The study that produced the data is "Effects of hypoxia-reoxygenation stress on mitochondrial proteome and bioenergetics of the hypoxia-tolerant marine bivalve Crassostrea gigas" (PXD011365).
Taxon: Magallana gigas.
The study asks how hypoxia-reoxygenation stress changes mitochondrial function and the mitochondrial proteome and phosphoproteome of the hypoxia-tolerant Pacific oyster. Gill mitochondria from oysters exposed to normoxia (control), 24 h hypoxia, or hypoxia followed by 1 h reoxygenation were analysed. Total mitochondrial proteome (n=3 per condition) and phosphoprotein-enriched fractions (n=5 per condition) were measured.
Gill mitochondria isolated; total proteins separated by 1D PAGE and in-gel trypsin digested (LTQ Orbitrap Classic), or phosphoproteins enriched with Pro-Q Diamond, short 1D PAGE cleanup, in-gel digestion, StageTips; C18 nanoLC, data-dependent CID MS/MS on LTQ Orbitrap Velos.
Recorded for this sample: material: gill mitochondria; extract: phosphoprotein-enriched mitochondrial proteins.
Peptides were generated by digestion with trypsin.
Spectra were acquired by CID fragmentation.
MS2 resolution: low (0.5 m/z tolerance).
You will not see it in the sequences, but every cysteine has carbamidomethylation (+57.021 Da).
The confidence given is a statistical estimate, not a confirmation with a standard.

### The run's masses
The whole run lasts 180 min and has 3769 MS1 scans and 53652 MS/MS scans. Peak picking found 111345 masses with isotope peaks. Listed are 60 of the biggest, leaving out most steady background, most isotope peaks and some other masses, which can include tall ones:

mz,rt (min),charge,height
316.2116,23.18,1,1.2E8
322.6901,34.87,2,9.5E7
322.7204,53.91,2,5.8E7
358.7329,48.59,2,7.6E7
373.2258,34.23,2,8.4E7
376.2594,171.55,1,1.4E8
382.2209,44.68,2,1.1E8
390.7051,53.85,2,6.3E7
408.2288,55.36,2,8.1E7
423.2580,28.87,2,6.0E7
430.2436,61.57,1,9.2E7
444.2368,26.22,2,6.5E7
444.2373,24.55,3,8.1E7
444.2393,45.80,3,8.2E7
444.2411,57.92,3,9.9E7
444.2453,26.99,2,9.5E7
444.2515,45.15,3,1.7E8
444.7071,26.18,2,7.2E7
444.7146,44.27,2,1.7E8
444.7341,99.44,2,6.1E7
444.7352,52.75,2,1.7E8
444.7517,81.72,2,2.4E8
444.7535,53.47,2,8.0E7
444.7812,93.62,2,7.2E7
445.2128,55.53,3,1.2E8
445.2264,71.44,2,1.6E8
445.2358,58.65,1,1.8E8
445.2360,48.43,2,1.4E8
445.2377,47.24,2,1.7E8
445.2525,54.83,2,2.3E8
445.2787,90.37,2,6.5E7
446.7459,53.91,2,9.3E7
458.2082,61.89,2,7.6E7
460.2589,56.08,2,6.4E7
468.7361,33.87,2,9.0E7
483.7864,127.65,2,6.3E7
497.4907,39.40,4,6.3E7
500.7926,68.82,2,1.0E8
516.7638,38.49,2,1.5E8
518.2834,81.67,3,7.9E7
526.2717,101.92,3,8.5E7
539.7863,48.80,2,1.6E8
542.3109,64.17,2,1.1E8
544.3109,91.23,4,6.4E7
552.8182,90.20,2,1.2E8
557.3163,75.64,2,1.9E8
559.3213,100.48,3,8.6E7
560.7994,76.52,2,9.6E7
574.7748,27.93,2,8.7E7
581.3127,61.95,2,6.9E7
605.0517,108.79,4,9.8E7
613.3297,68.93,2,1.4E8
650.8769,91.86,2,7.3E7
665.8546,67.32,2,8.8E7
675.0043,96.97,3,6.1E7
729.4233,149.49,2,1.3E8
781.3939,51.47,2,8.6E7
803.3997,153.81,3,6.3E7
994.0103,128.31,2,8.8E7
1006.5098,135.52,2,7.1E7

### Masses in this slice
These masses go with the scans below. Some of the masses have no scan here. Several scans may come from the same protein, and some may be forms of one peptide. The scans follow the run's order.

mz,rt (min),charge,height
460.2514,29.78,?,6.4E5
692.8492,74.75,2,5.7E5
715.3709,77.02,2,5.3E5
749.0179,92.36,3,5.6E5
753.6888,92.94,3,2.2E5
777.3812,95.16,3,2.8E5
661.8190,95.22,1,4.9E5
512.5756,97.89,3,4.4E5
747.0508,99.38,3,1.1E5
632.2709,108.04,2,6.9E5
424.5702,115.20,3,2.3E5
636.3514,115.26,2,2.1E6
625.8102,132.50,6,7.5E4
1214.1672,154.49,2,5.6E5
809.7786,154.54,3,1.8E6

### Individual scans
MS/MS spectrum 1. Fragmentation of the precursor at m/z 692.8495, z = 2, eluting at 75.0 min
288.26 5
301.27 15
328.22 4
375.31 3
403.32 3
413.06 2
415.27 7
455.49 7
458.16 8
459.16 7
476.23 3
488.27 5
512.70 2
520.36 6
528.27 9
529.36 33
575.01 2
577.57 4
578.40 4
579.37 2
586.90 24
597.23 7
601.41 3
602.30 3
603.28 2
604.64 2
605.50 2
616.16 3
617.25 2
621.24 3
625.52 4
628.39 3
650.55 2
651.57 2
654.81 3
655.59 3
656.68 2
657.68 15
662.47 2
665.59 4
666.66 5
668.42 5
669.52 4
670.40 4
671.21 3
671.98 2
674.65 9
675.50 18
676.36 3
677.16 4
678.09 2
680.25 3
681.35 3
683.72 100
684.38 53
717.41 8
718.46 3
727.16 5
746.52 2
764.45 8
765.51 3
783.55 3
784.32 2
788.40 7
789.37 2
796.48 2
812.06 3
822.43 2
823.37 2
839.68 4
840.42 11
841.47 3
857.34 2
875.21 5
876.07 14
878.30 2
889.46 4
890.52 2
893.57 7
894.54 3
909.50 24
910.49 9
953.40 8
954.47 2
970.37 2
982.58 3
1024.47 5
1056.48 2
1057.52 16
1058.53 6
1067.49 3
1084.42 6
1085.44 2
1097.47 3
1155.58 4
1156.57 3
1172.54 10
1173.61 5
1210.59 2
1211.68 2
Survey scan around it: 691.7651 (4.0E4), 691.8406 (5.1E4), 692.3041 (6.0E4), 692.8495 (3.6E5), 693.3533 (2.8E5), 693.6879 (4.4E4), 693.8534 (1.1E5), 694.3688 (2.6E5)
Ions assigned:
301.27 → y3
415.27 → y4
458.16 → b4-18
476.23 → b4
528.27 → y5
683.72 → parent-18^2
840.42 → b8-17
841.47 → b8-17 13C
857.34 → b8
909.50 → y9
910.49 → y9 13C
970.37 → b9
1024.47 → y10
1067.49 → b10-17
1084.42 → b10
1085.44 → b10 13C
1155.58 → y11
1156.57 → y11 13C
Candidates:
* QTMDPNGILNPGK: 99%

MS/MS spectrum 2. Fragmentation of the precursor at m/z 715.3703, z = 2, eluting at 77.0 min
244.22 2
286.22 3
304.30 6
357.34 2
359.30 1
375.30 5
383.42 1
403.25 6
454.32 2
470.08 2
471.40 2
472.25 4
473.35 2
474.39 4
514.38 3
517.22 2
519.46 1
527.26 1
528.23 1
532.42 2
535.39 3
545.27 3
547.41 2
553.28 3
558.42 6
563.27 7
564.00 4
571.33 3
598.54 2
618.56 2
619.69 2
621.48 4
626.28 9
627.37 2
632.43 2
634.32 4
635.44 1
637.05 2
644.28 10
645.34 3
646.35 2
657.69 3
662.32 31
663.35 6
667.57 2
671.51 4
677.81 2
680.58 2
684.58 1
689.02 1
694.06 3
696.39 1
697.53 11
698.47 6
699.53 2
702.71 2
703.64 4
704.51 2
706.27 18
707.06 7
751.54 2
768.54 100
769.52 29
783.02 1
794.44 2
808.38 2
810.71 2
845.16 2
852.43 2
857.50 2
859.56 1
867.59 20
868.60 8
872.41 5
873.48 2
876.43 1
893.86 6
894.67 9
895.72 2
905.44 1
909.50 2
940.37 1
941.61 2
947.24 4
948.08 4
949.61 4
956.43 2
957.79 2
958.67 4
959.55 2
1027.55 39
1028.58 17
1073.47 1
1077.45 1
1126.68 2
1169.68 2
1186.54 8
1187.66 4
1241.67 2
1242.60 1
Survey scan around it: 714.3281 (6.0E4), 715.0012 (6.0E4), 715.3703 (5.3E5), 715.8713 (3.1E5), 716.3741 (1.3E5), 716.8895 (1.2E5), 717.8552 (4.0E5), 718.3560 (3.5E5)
Ions assigned:
286.22 → b3-18
304.30 → b3
357.34 → y3
375.30 → a4
403.25 → b4
454.32 → y4-17
514.38 → y9^2
545.27 → b5-18
558.42 → y5
563.27 → b5
564.00 → y10^2
621.48 → y11^2
634.32 → a6
644.28 → b6-18
645.34 → b6-18 13C
662.32 → b6
663.35 → b6 13C
671.51 → y6
706.27 → parent-18^2
768.54 → y7
769.52 → y7 13C
867.59 → y8
868.60 → y8 13C
872.41 → b8
873.48 → b8 13C
959.55 → b9
1027.55 → y9
1028.58 → y9 13C
1126.68 → y10
1186.54 → b11
1187.66 → b11 13C
Candidates:
* STDVCVPISNLPK: 99%

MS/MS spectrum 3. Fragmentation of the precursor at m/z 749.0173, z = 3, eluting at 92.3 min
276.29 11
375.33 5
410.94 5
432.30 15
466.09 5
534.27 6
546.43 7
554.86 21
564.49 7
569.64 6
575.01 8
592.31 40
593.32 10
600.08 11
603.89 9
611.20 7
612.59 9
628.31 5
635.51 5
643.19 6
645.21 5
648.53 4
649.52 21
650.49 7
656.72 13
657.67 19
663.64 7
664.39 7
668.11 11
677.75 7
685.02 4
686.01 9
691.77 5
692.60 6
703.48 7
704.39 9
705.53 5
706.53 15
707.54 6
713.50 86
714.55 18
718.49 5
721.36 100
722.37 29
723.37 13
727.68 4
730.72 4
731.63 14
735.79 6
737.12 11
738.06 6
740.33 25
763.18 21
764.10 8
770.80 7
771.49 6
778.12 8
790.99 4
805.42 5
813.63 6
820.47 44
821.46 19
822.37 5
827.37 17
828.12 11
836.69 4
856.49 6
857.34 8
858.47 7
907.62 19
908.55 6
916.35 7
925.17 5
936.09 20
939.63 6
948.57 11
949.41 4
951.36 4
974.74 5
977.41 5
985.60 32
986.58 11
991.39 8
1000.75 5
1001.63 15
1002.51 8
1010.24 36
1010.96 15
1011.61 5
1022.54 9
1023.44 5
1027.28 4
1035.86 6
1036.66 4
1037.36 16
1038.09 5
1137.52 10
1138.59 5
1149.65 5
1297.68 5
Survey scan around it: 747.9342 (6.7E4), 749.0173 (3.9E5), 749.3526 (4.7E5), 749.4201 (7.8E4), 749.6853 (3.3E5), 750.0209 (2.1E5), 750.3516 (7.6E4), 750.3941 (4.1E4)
Ions assigned:
276.29 → y2
375.33 → y3
432.30 → y4
534.27 → b5
554.86 → y9^2
592.31 → y5
593.32 → y5 13C
612.59 → y10^2
649.52 → b11^2
686.01 → y11^2
704.39 → b12-18^2 or y6-17
713.50 → b12^2
721.36 → y6
722.37 → y6 13C
763.18 → b13^2
820.47 → y7
821.46 → y7 13C
827.37 → b14^2
856.49 → y14^2
907.62 → b15^2
936.09 → b16^2
948.57 → y8
949.41 → y8 13C
985.60 → b17^2
1010.24 → y17^2
1022.54 → b9
1023.44 → b9 13C
1137.52 → b10
1138.59 → b10 13C
1297.68 → b11
Candidates:
* ILAVHPEDFDCQVECGVTR: 99%

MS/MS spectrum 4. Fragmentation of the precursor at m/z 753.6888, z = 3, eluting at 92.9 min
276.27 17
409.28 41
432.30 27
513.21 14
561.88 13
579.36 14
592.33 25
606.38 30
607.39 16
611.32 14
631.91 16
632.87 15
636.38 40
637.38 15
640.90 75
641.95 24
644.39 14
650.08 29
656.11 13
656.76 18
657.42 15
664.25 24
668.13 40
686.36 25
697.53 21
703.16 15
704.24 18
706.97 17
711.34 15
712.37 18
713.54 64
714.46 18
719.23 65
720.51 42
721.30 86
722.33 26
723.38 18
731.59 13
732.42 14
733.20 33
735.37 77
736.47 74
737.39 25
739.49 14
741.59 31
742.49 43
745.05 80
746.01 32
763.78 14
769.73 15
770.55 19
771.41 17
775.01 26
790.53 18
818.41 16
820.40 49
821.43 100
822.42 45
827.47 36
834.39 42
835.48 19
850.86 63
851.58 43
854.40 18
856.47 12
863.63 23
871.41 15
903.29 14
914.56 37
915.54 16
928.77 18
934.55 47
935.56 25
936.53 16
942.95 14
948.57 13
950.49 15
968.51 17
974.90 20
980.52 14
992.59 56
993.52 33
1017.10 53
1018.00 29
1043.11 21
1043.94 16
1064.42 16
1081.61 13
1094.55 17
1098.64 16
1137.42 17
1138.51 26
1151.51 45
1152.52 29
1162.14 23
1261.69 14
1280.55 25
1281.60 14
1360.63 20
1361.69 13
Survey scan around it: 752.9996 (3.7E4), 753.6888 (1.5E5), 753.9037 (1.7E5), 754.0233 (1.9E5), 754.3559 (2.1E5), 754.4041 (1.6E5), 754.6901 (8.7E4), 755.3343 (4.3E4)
Ions assigned:
276.27 → y2
432.30 → y4
592.33 → y5
704.24 → y6-17
720.51 → b12^2
721.30 → y6
722.33 → y6 13C
820.40 → y7
834.39 → b14^2
863.63 → y14^2
871.41 → b8-18
914.56 → b15^2
942.95 → b16^2
948.57 → y8
992.59 → b17^2
1017.10 → y17^2
1043.11 → b18^2
1151.51 → b10
1152.52 → b10 13C
Candidates:
* ILAVHPED(+14.02)FDCQVECGVTR: 40%
* ILAVHPEDFD(+14.02)CQVECGVTR: 25%
* ILAVHPE(+14.02)DFDCQVECGVTR: 25%
* something else: 10%
Same sequence; the site is what is uncertain.

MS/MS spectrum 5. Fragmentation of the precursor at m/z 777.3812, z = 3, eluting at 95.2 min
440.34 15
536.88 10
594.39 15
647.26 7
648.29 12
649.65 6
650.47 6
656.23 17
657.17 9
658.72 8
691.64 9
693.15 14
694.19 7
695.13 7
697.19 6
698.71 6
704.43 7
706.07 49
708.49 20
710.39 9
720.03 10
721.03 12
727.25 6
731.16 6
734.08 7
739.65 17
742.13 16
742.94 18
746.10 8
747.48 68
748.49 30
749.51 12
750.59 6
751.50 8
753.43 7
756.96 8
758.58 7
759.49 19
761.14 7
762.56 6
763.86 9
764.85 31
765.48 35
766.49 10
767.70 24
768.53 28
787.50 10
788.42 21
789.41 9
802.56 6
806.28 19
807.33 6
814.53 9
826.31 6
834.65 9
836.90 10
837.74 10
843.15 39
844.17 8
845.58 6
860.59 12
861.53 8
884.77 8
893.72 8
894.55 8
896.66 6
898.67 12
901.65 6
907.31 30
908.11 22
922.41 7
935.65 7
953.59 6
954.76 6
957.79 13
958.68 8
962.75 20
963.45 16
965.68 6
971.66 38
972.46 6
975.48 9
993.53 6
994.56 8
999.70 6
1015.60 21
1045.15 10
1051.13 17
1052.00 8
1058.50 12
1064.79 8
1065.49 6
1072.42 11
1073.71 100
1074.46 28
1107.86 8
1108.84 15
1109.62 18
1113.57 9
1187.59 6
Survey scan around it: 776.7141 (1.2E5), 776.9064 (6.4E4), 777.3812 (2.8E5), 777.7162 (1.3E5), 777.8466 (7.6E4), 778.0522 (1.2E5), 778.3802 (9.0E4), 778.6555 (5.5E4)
Ions assigned:
594.39 → y10^2
648.29 → y5
708.49 → y12^2
764.85 → y13^2
802.56 → b8
814.53 → y14^2
843.15 → y15^2
907.31 → y16^2
962.75 → b18^2 or y17-18^2
971.66 → y17^2
1015.60 → y8
1045.15 → y18^2
1072.42 → y9
1073.71 → y19^2
1187.59 → y10
Candidates:
* IAGFQEGVIVEN(+0.98)GTHEQLMEK: 98%

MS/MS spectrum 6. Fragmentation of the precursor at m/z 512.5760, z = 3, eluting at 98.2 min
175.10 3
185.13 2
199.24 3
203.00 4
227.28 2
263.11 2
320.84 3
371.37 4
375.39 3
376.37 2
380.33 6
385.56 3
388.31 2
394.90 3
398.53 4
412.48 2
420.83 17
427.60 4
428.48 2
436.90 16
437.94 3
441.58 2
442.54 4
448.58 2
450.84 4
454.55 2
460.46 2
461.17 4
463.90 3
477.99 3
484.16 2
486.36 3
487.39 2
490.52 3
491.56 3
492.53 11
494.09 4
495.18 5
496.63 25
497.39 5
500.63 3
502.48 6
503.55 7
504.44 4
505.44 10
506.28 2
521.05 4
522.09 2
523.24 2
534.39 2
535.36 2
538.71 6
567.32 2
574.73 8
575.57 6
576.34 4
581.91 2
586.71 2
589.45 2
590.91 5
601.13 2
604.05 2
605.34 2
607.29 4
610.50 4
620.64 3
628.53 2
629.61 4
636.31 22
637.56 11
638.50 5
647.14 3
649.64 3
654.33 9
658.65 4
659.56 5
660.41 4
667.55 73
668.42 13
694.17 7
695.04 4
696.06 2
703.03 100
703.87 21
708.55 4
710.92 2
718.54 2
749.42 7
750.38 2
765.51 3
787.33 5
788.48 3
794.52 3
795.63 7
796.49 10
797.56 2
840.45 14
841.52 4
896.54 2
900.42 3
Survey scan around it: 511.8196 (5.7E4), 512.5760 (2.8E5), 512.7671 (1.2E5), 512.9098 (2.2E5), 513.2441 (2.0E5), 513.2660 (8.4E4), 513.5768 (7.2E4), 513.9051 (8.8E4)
Ions assigned:
203.00 → b2
505.44 → y4
636.31 → y5
667.55 → y11^2
703.03 → y12^2
749.42 → y6
750.38 → y6 13C
787.33 → b7
788.48 → b7 13C
896.54 → y7
900.42 → b8
Candidates:
* MANAHDFIMNFPK: 99%

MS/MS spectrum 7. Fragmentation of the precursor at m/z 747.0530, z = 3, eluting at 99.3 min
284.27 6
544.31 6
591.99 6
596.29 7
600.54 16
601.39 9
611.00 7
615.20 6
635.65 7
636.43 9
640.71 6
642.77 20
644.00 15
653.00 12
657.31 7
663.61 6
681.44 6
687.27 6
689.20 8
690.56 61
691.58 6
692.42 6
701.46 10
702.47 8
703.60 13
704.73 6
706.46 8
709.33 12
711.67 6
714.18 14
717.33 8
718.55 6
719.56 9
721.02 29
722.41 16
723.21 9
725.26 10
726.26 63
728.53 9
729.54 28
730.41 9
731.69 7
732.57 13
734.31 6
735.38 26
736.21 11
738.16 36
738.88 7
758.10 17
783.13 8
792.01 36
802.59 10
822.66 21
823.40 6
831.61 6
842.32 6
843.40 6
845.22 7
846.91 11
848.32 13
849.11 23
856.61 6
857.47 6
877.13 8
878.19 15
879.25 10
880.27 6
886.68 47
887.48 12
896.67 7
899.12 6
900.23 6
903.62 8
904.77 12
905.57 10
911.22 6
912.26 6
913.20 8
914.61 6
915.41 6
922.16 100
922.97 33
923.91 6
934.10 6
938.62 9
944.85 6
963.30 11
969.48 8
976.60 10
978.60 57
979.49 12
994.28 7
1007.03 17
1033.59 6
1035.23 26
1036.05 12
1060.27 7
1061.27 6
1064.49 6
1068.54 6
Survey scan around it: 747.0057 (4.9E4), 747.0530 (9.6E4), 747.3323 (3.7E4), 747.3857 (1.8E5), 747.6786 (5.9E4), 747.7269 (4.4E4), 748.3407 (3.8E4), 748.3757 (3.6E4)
Ions assigned:
284.27 → b3
544.31 → y6
596.29 → b6
636.43 → b12^2
653.00 → y19^3
681.44 → y7
690.56 → y20^3
701.46 → y14^2
714.18 → y21^3
725.26 → b7
758.10 → y15^2
822.66 → y16^2
848.32 → b16^2
886.68 → y17^2
922.16 → y18^2
978.60 → y19^2
1035.23 → y20^2
Candidates:
* VALLAQELDGTCTGEHGIGLGK: 99%

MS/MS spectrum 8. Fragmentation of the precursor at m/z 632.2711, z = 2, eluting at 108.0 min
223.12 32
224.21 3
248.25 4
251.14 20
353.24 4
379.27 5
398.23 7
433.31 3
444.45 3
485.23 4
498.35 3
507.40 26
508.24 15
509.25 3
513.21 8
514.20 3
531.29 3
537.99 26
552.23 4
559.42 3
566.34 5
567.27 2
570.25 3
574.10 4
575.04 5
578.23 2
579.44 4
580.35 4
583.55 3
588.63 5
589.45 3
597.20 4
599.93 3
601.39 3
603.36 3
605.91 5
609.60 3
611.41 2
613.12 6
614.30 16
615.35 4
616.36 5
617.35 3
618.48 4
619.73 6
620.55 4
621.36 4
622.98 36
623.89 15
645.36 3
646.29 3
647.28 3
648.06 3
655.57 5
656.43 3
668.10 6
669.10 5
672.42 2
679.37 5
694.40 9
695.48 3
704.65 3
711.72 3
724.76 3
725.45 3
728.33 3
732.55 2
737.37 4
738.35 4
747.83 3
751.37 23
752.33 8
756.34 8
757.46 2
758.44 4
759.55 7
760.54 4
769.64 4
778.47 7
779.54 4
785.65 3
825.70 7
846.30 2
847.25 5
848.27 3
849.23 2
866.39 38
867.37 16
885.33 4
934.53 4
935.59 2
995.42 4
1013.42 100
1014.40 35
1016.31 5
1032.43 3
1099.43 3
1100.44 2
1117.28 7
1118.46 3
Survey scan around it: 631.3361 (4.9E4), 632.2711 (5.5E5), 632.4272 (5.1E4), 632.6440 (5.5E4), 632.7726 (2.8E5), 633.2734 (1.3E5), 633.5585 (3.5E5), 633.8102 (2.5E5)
Ions assigned:
223.12 → a2
248.25 → y2
251.14 → b2
379.27 → y3
398.23 → b3
485.23 → a4
507.40 → y8^2
508.24 → y4
509.25 → y4 13C
513.21 → b4
514.20 → b4 13C
552.23 → b5-18
570.25 → b5
622.98 → parent-18^2
694.40 → y5
695.48 → y5 13C
738.35 → b6-18
751.37 → y6
752.33 → y6 13C
756.34 → b6
757.46 → b6 13C
866.39 → y7
885.33 → b7
995.42 → y8-18
1013.42 → y8
1014.40 → y8 13C
1016.31 → b8
1099.43 → b9-18
Candidates:
* SYFDGWEMTK: 99%

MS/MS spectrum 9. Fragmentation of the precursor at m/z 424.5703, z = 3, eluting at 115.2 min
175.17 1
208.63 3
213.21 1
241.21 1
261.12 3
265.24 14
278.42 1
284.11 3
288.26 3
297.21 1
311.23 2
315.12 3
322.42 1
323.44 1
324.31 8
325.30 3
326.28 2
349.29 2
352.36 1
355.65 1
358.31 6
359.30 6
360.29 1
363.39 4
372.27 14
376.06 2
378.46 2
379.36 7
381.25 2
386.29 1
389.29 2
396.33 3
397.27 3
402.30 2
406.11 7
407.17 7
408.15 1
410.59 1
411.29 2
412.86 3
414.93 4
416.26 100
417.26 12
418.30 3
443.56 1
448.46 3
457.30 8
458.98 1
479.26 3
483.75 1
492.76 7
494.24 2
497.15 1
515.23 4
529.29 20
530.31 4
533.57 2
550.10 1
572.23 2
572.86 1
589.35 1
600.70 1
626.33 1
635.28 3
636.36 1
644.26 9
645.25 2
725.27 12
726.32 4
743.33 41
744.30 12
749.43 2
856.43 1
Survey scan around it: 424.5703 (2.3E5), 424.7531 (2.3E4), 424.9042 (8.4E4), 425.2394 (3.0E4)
Ions assigned:
208.63 → y4^2
265.24 → y5^2
288.26 → y2
315.12 → b4
359.30 → y3
360.29 → y3 13C
372.27 → b8^2
379.36 → y7^2
416.26 → y4
417.26 → y4 13C
457.30 → b10^2
479.26 → y9^2
492.76 → b11^2
515.23 → b6
529.29 → y5
530.31 → y5 13C
644.26 → b7
645.25 → b7 13C
725.27 → b8-18
726.32 → b8-18 13C
743.33 → b8
744.30 → b8 13C
Candidates:
* AGSVAEEVLGAIR: 99%

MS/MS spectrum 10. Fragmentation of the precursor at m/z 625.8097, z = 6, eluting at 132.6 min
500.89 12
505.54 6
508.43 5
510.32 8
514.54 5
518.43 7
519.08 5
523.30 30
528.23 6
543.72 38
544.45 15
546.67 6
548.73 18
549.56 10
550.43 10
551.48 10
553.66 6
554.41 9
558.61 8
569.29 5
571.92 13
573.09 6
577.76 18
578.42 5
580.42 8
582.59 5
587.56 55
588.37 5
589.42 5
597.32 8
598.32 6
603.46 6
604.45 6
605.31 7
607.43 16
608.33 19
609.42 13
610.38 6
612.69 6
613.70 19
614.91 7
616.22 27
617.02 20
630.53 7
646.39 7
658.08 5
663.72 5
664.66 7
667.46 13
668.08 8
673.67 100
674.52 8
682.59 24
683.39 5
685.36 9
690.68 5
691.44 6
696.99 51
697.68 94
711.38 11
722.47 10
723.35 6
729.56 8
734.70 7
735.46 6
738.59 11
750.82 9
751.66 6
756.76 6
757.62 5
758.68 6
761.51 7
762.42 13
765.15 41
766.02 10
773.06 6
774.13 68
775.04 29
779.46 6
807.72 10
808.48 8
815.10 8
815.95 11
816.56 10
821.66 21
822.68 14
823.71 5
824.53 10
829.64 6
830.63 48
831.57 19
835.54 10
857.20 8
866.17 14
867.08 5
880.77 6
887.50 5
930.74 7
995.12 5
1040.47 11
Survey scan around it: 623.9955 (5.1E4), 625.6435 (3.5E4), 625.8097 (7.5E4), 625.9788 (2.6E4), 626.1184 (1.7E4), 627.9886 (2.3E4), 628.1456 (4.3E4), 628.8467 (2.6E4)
Ions assigned: nothing assigned
Candidates: no confident match

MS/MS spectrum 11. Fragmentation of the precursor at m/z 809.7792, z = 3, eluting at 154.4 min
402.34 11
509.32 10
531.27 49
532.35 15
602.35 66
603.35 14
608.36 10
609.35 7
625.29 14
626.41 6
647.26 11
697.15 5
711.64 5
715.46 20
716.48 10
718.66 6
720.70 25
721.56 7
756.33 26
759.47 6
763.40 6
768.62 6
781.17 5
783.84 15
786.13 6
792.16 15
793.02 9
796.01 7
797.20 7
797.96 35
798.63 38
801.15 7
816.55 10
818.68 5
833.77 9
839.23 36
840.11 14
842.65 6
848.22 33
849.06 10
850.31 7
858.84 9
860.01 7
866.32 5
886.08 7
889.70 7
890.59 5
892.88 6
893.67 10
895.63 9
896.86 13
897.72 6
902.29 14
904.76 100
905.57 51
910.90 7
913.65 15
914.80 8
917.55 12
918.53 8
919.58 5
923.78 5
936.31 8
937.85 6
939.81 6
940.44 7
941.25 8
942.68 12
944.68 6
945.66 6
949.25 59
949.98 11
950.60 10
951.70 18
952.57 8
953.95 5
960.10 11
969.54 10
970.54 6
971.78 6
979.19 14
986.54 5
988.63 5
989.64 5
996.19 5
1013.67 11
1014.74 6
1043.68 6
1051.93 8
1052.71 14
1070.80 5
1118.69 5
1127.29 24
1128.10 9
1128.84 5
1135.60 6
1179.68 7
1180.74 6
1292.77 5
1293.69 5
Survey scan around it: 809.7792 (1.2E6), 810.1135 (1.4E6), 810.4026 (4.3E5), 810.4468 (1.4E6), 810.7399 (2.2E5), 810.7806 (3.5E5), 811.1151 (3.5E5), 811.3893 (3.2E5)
Ions assigned:
402.34 → y3
509.32 → b5-17
531.27 → y4
532.35 → y4 13C
602.35 → y5
603.35 → y5 13C
608.36 → b6-17
625.29 → b6
626.41 → b6 13C
647.26 → b12^2
715.46 → y6
716.48 → y6 13C
756.33 → b14^2
816.55 → y7
848.22 → b16-18^2
858.84 → y15^2
902.29 → y16^2
904.76 → b17-18^2
913.65 → b17^2
917.55 → y8
918.53 → y8 13C
942.68 → y17-18^2
949.25 → b18^2
951.70 → y17^2
969.54 → b9
988.63 → y9
1013.67 → b19^2
1127.29 → b21^2
1135.60 → y10
1179.68 → b11
1180.74 → b11 13C
1292.77 → b12
1293.69 → b12 13C
Candidates:
* QQIGVVSQEPILFATTIAENIR: 99%

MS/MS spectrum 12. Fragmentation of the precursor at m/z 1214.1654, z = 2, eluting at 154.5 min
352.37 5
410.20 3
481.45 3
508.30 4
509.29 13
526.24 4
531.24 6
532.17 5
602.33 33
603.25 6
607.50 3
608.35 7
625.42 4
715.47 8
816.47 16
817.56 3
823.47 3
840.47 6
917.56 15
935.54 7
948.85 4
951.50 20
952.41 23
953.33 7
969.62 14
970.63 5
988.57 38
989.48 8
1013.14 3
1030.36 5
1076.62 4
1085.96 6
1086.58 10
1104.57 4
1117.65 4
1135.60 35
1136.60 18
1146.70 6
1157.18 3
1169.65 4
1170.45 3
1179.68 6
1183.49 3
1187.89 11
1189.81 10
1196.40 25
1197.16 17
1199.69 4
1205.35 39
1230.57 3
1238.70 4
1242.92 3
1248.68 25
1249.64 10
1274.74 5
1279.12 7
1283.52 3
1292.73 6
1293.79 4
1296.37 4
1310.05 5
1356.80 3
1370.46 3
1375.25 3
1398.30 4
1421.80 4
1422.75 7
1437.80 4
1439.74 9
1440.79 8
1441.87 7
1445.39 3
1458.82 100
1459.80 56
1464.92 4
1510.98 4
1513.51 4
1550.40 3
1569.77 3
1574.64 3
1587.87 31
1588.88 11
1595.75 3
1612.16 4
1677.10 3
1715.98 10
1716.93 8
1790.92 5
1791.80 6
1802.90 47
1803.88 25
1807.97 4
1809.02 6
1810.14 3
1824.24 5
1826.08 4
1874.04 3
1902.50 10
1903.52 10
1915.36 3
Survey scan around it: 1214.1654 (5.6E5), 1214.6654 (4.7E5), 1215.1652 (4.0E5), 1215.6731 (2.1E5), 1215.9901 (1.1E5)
Same neutral mass as scan 11, in a different charge state and at about the same time. Shared peaks include that scan's b12, y4, y5, y6, y7, y8, y9 and y10.
Ions assigned:
410.20 → b4-17
508.30 → b5-18
509.29 → b5-17
526.24 → b5
531.24 → y4
602.33 → y5
603.25 → y5 13C
607.50 → b6-18
608.35 → b6-17
625.42 → b6
715.47 → y6
816.47 → y7
817.56 → y7 13C
823.47 → b8-17
840.47 → b8
917.56 → y8
951.50 → b9-18
952.41 → b9-17
953.33 → b9-17 13C
969.62 → b9
988.57 → y9
989.48 → y9 13C
1086.58 → y20^2
1117.65 → y10-18
1135.60 → y10
1136.60 → y10 13C
1179.68 → b11
1205.35 → parent-18^2
1248.68 → y11
1249.64 → y11 13C
1274.74 → b12-18
1292.73 → b12
1293.79 → b12 13C
1421.80 → b13-18
1422.75 → b13-17
1439.74 → b13
1458.82 → y13
1459.80 → y13 13C
1510.98 → b14
1587.87 → y14
1588.88 → y14 13C
1715.98 → y15
1716.93 → y15 13C
1802.90 → y16
1803.88 → y16 13C
1807.97 → b17-18
1809.02 → b17-17
1810.14 → b17-17 13C
1826.08 → b17
Candidates:
* QQIGVVSQEPILFATTIAENIR: 99%

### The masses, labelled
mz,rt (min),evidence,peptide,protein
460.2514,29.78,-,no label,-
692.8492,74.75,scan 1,QTMDPNGILNPGK,D-lactate dehydrogenase (cytochrome) (A0A8W8JWI1)
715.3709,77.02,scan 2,STDVCVPISNLPK,D-lactate dehydrogenase (cytochrome) (A0A8W8JWI1)
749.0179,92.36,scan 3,ILAVHPEDFDCQVECGVTR,D-lactate dehydrogenase (cytochrome) (A0A8W8JWI1)
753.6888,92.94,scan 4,ILAVHPED(+14.02)FDCQVECGVTR (site uncertain),D-lactate dehydrogenase (cytochrome) (A0A8W8JWI1)
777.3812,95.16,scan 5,IAGFQEGVIVEN(+0.98)GTHEQLMEK,Multidrug resistance protein 1 (A0A8W8MIK6)
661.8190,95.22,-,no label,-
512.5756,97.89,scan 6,MANAHDFIMNFPK,Multidrug resistance protein 1 (A0A8W8MIK6)
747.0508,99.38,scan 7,VALLAQELDGTCTGEHGIGLGK,D-lactate dehydrogenase (cytochrome) (A0A8W8JWI1)
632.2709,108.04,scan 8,SYFDGWEMTK,"Complement component 1 Q subcomponent-binding protein, mitochondrial (A0A8W8MZ25)"
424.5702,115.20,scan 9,AGSVAEEVLGAIR,Multidrug resistance protein 1 (A0A8W8MIK6)
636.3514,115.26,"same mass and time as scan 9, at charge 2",AGSVAEEVLGAIR,Multidrug resistance protein 1 (A0A8W8MIK6)
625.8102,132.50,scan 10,no label,-
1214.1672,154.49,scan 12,QQIGVVSQEPILFATTIAENIR,Multidrug resistance protein 1 (A0A8W8MIK6)
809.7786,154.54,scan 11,QQIGVVSQEPILFATTIAENIR,Multidrug resistance protein 1 (A0A8W8MIK6)

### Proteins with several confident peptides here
- Scans 1, 2, 3, 4 and 7: 4 peptides of D-lactate dehydrogenase (cytochrome) (A0A8W8JWI1, Magallana gigas). These scans cover residues 130-148, 373-385, 444-465 and 486-498 of its 501 residues.
- Scans 5, 6, 9, 11 and 12: 4 peptides of Multidrug resistance protein 1 (A0A8W8MIK6, Magallana gigas). These scans cover residues 332-344, 551-572, 589-601 and 681-701 of its 1370 residues.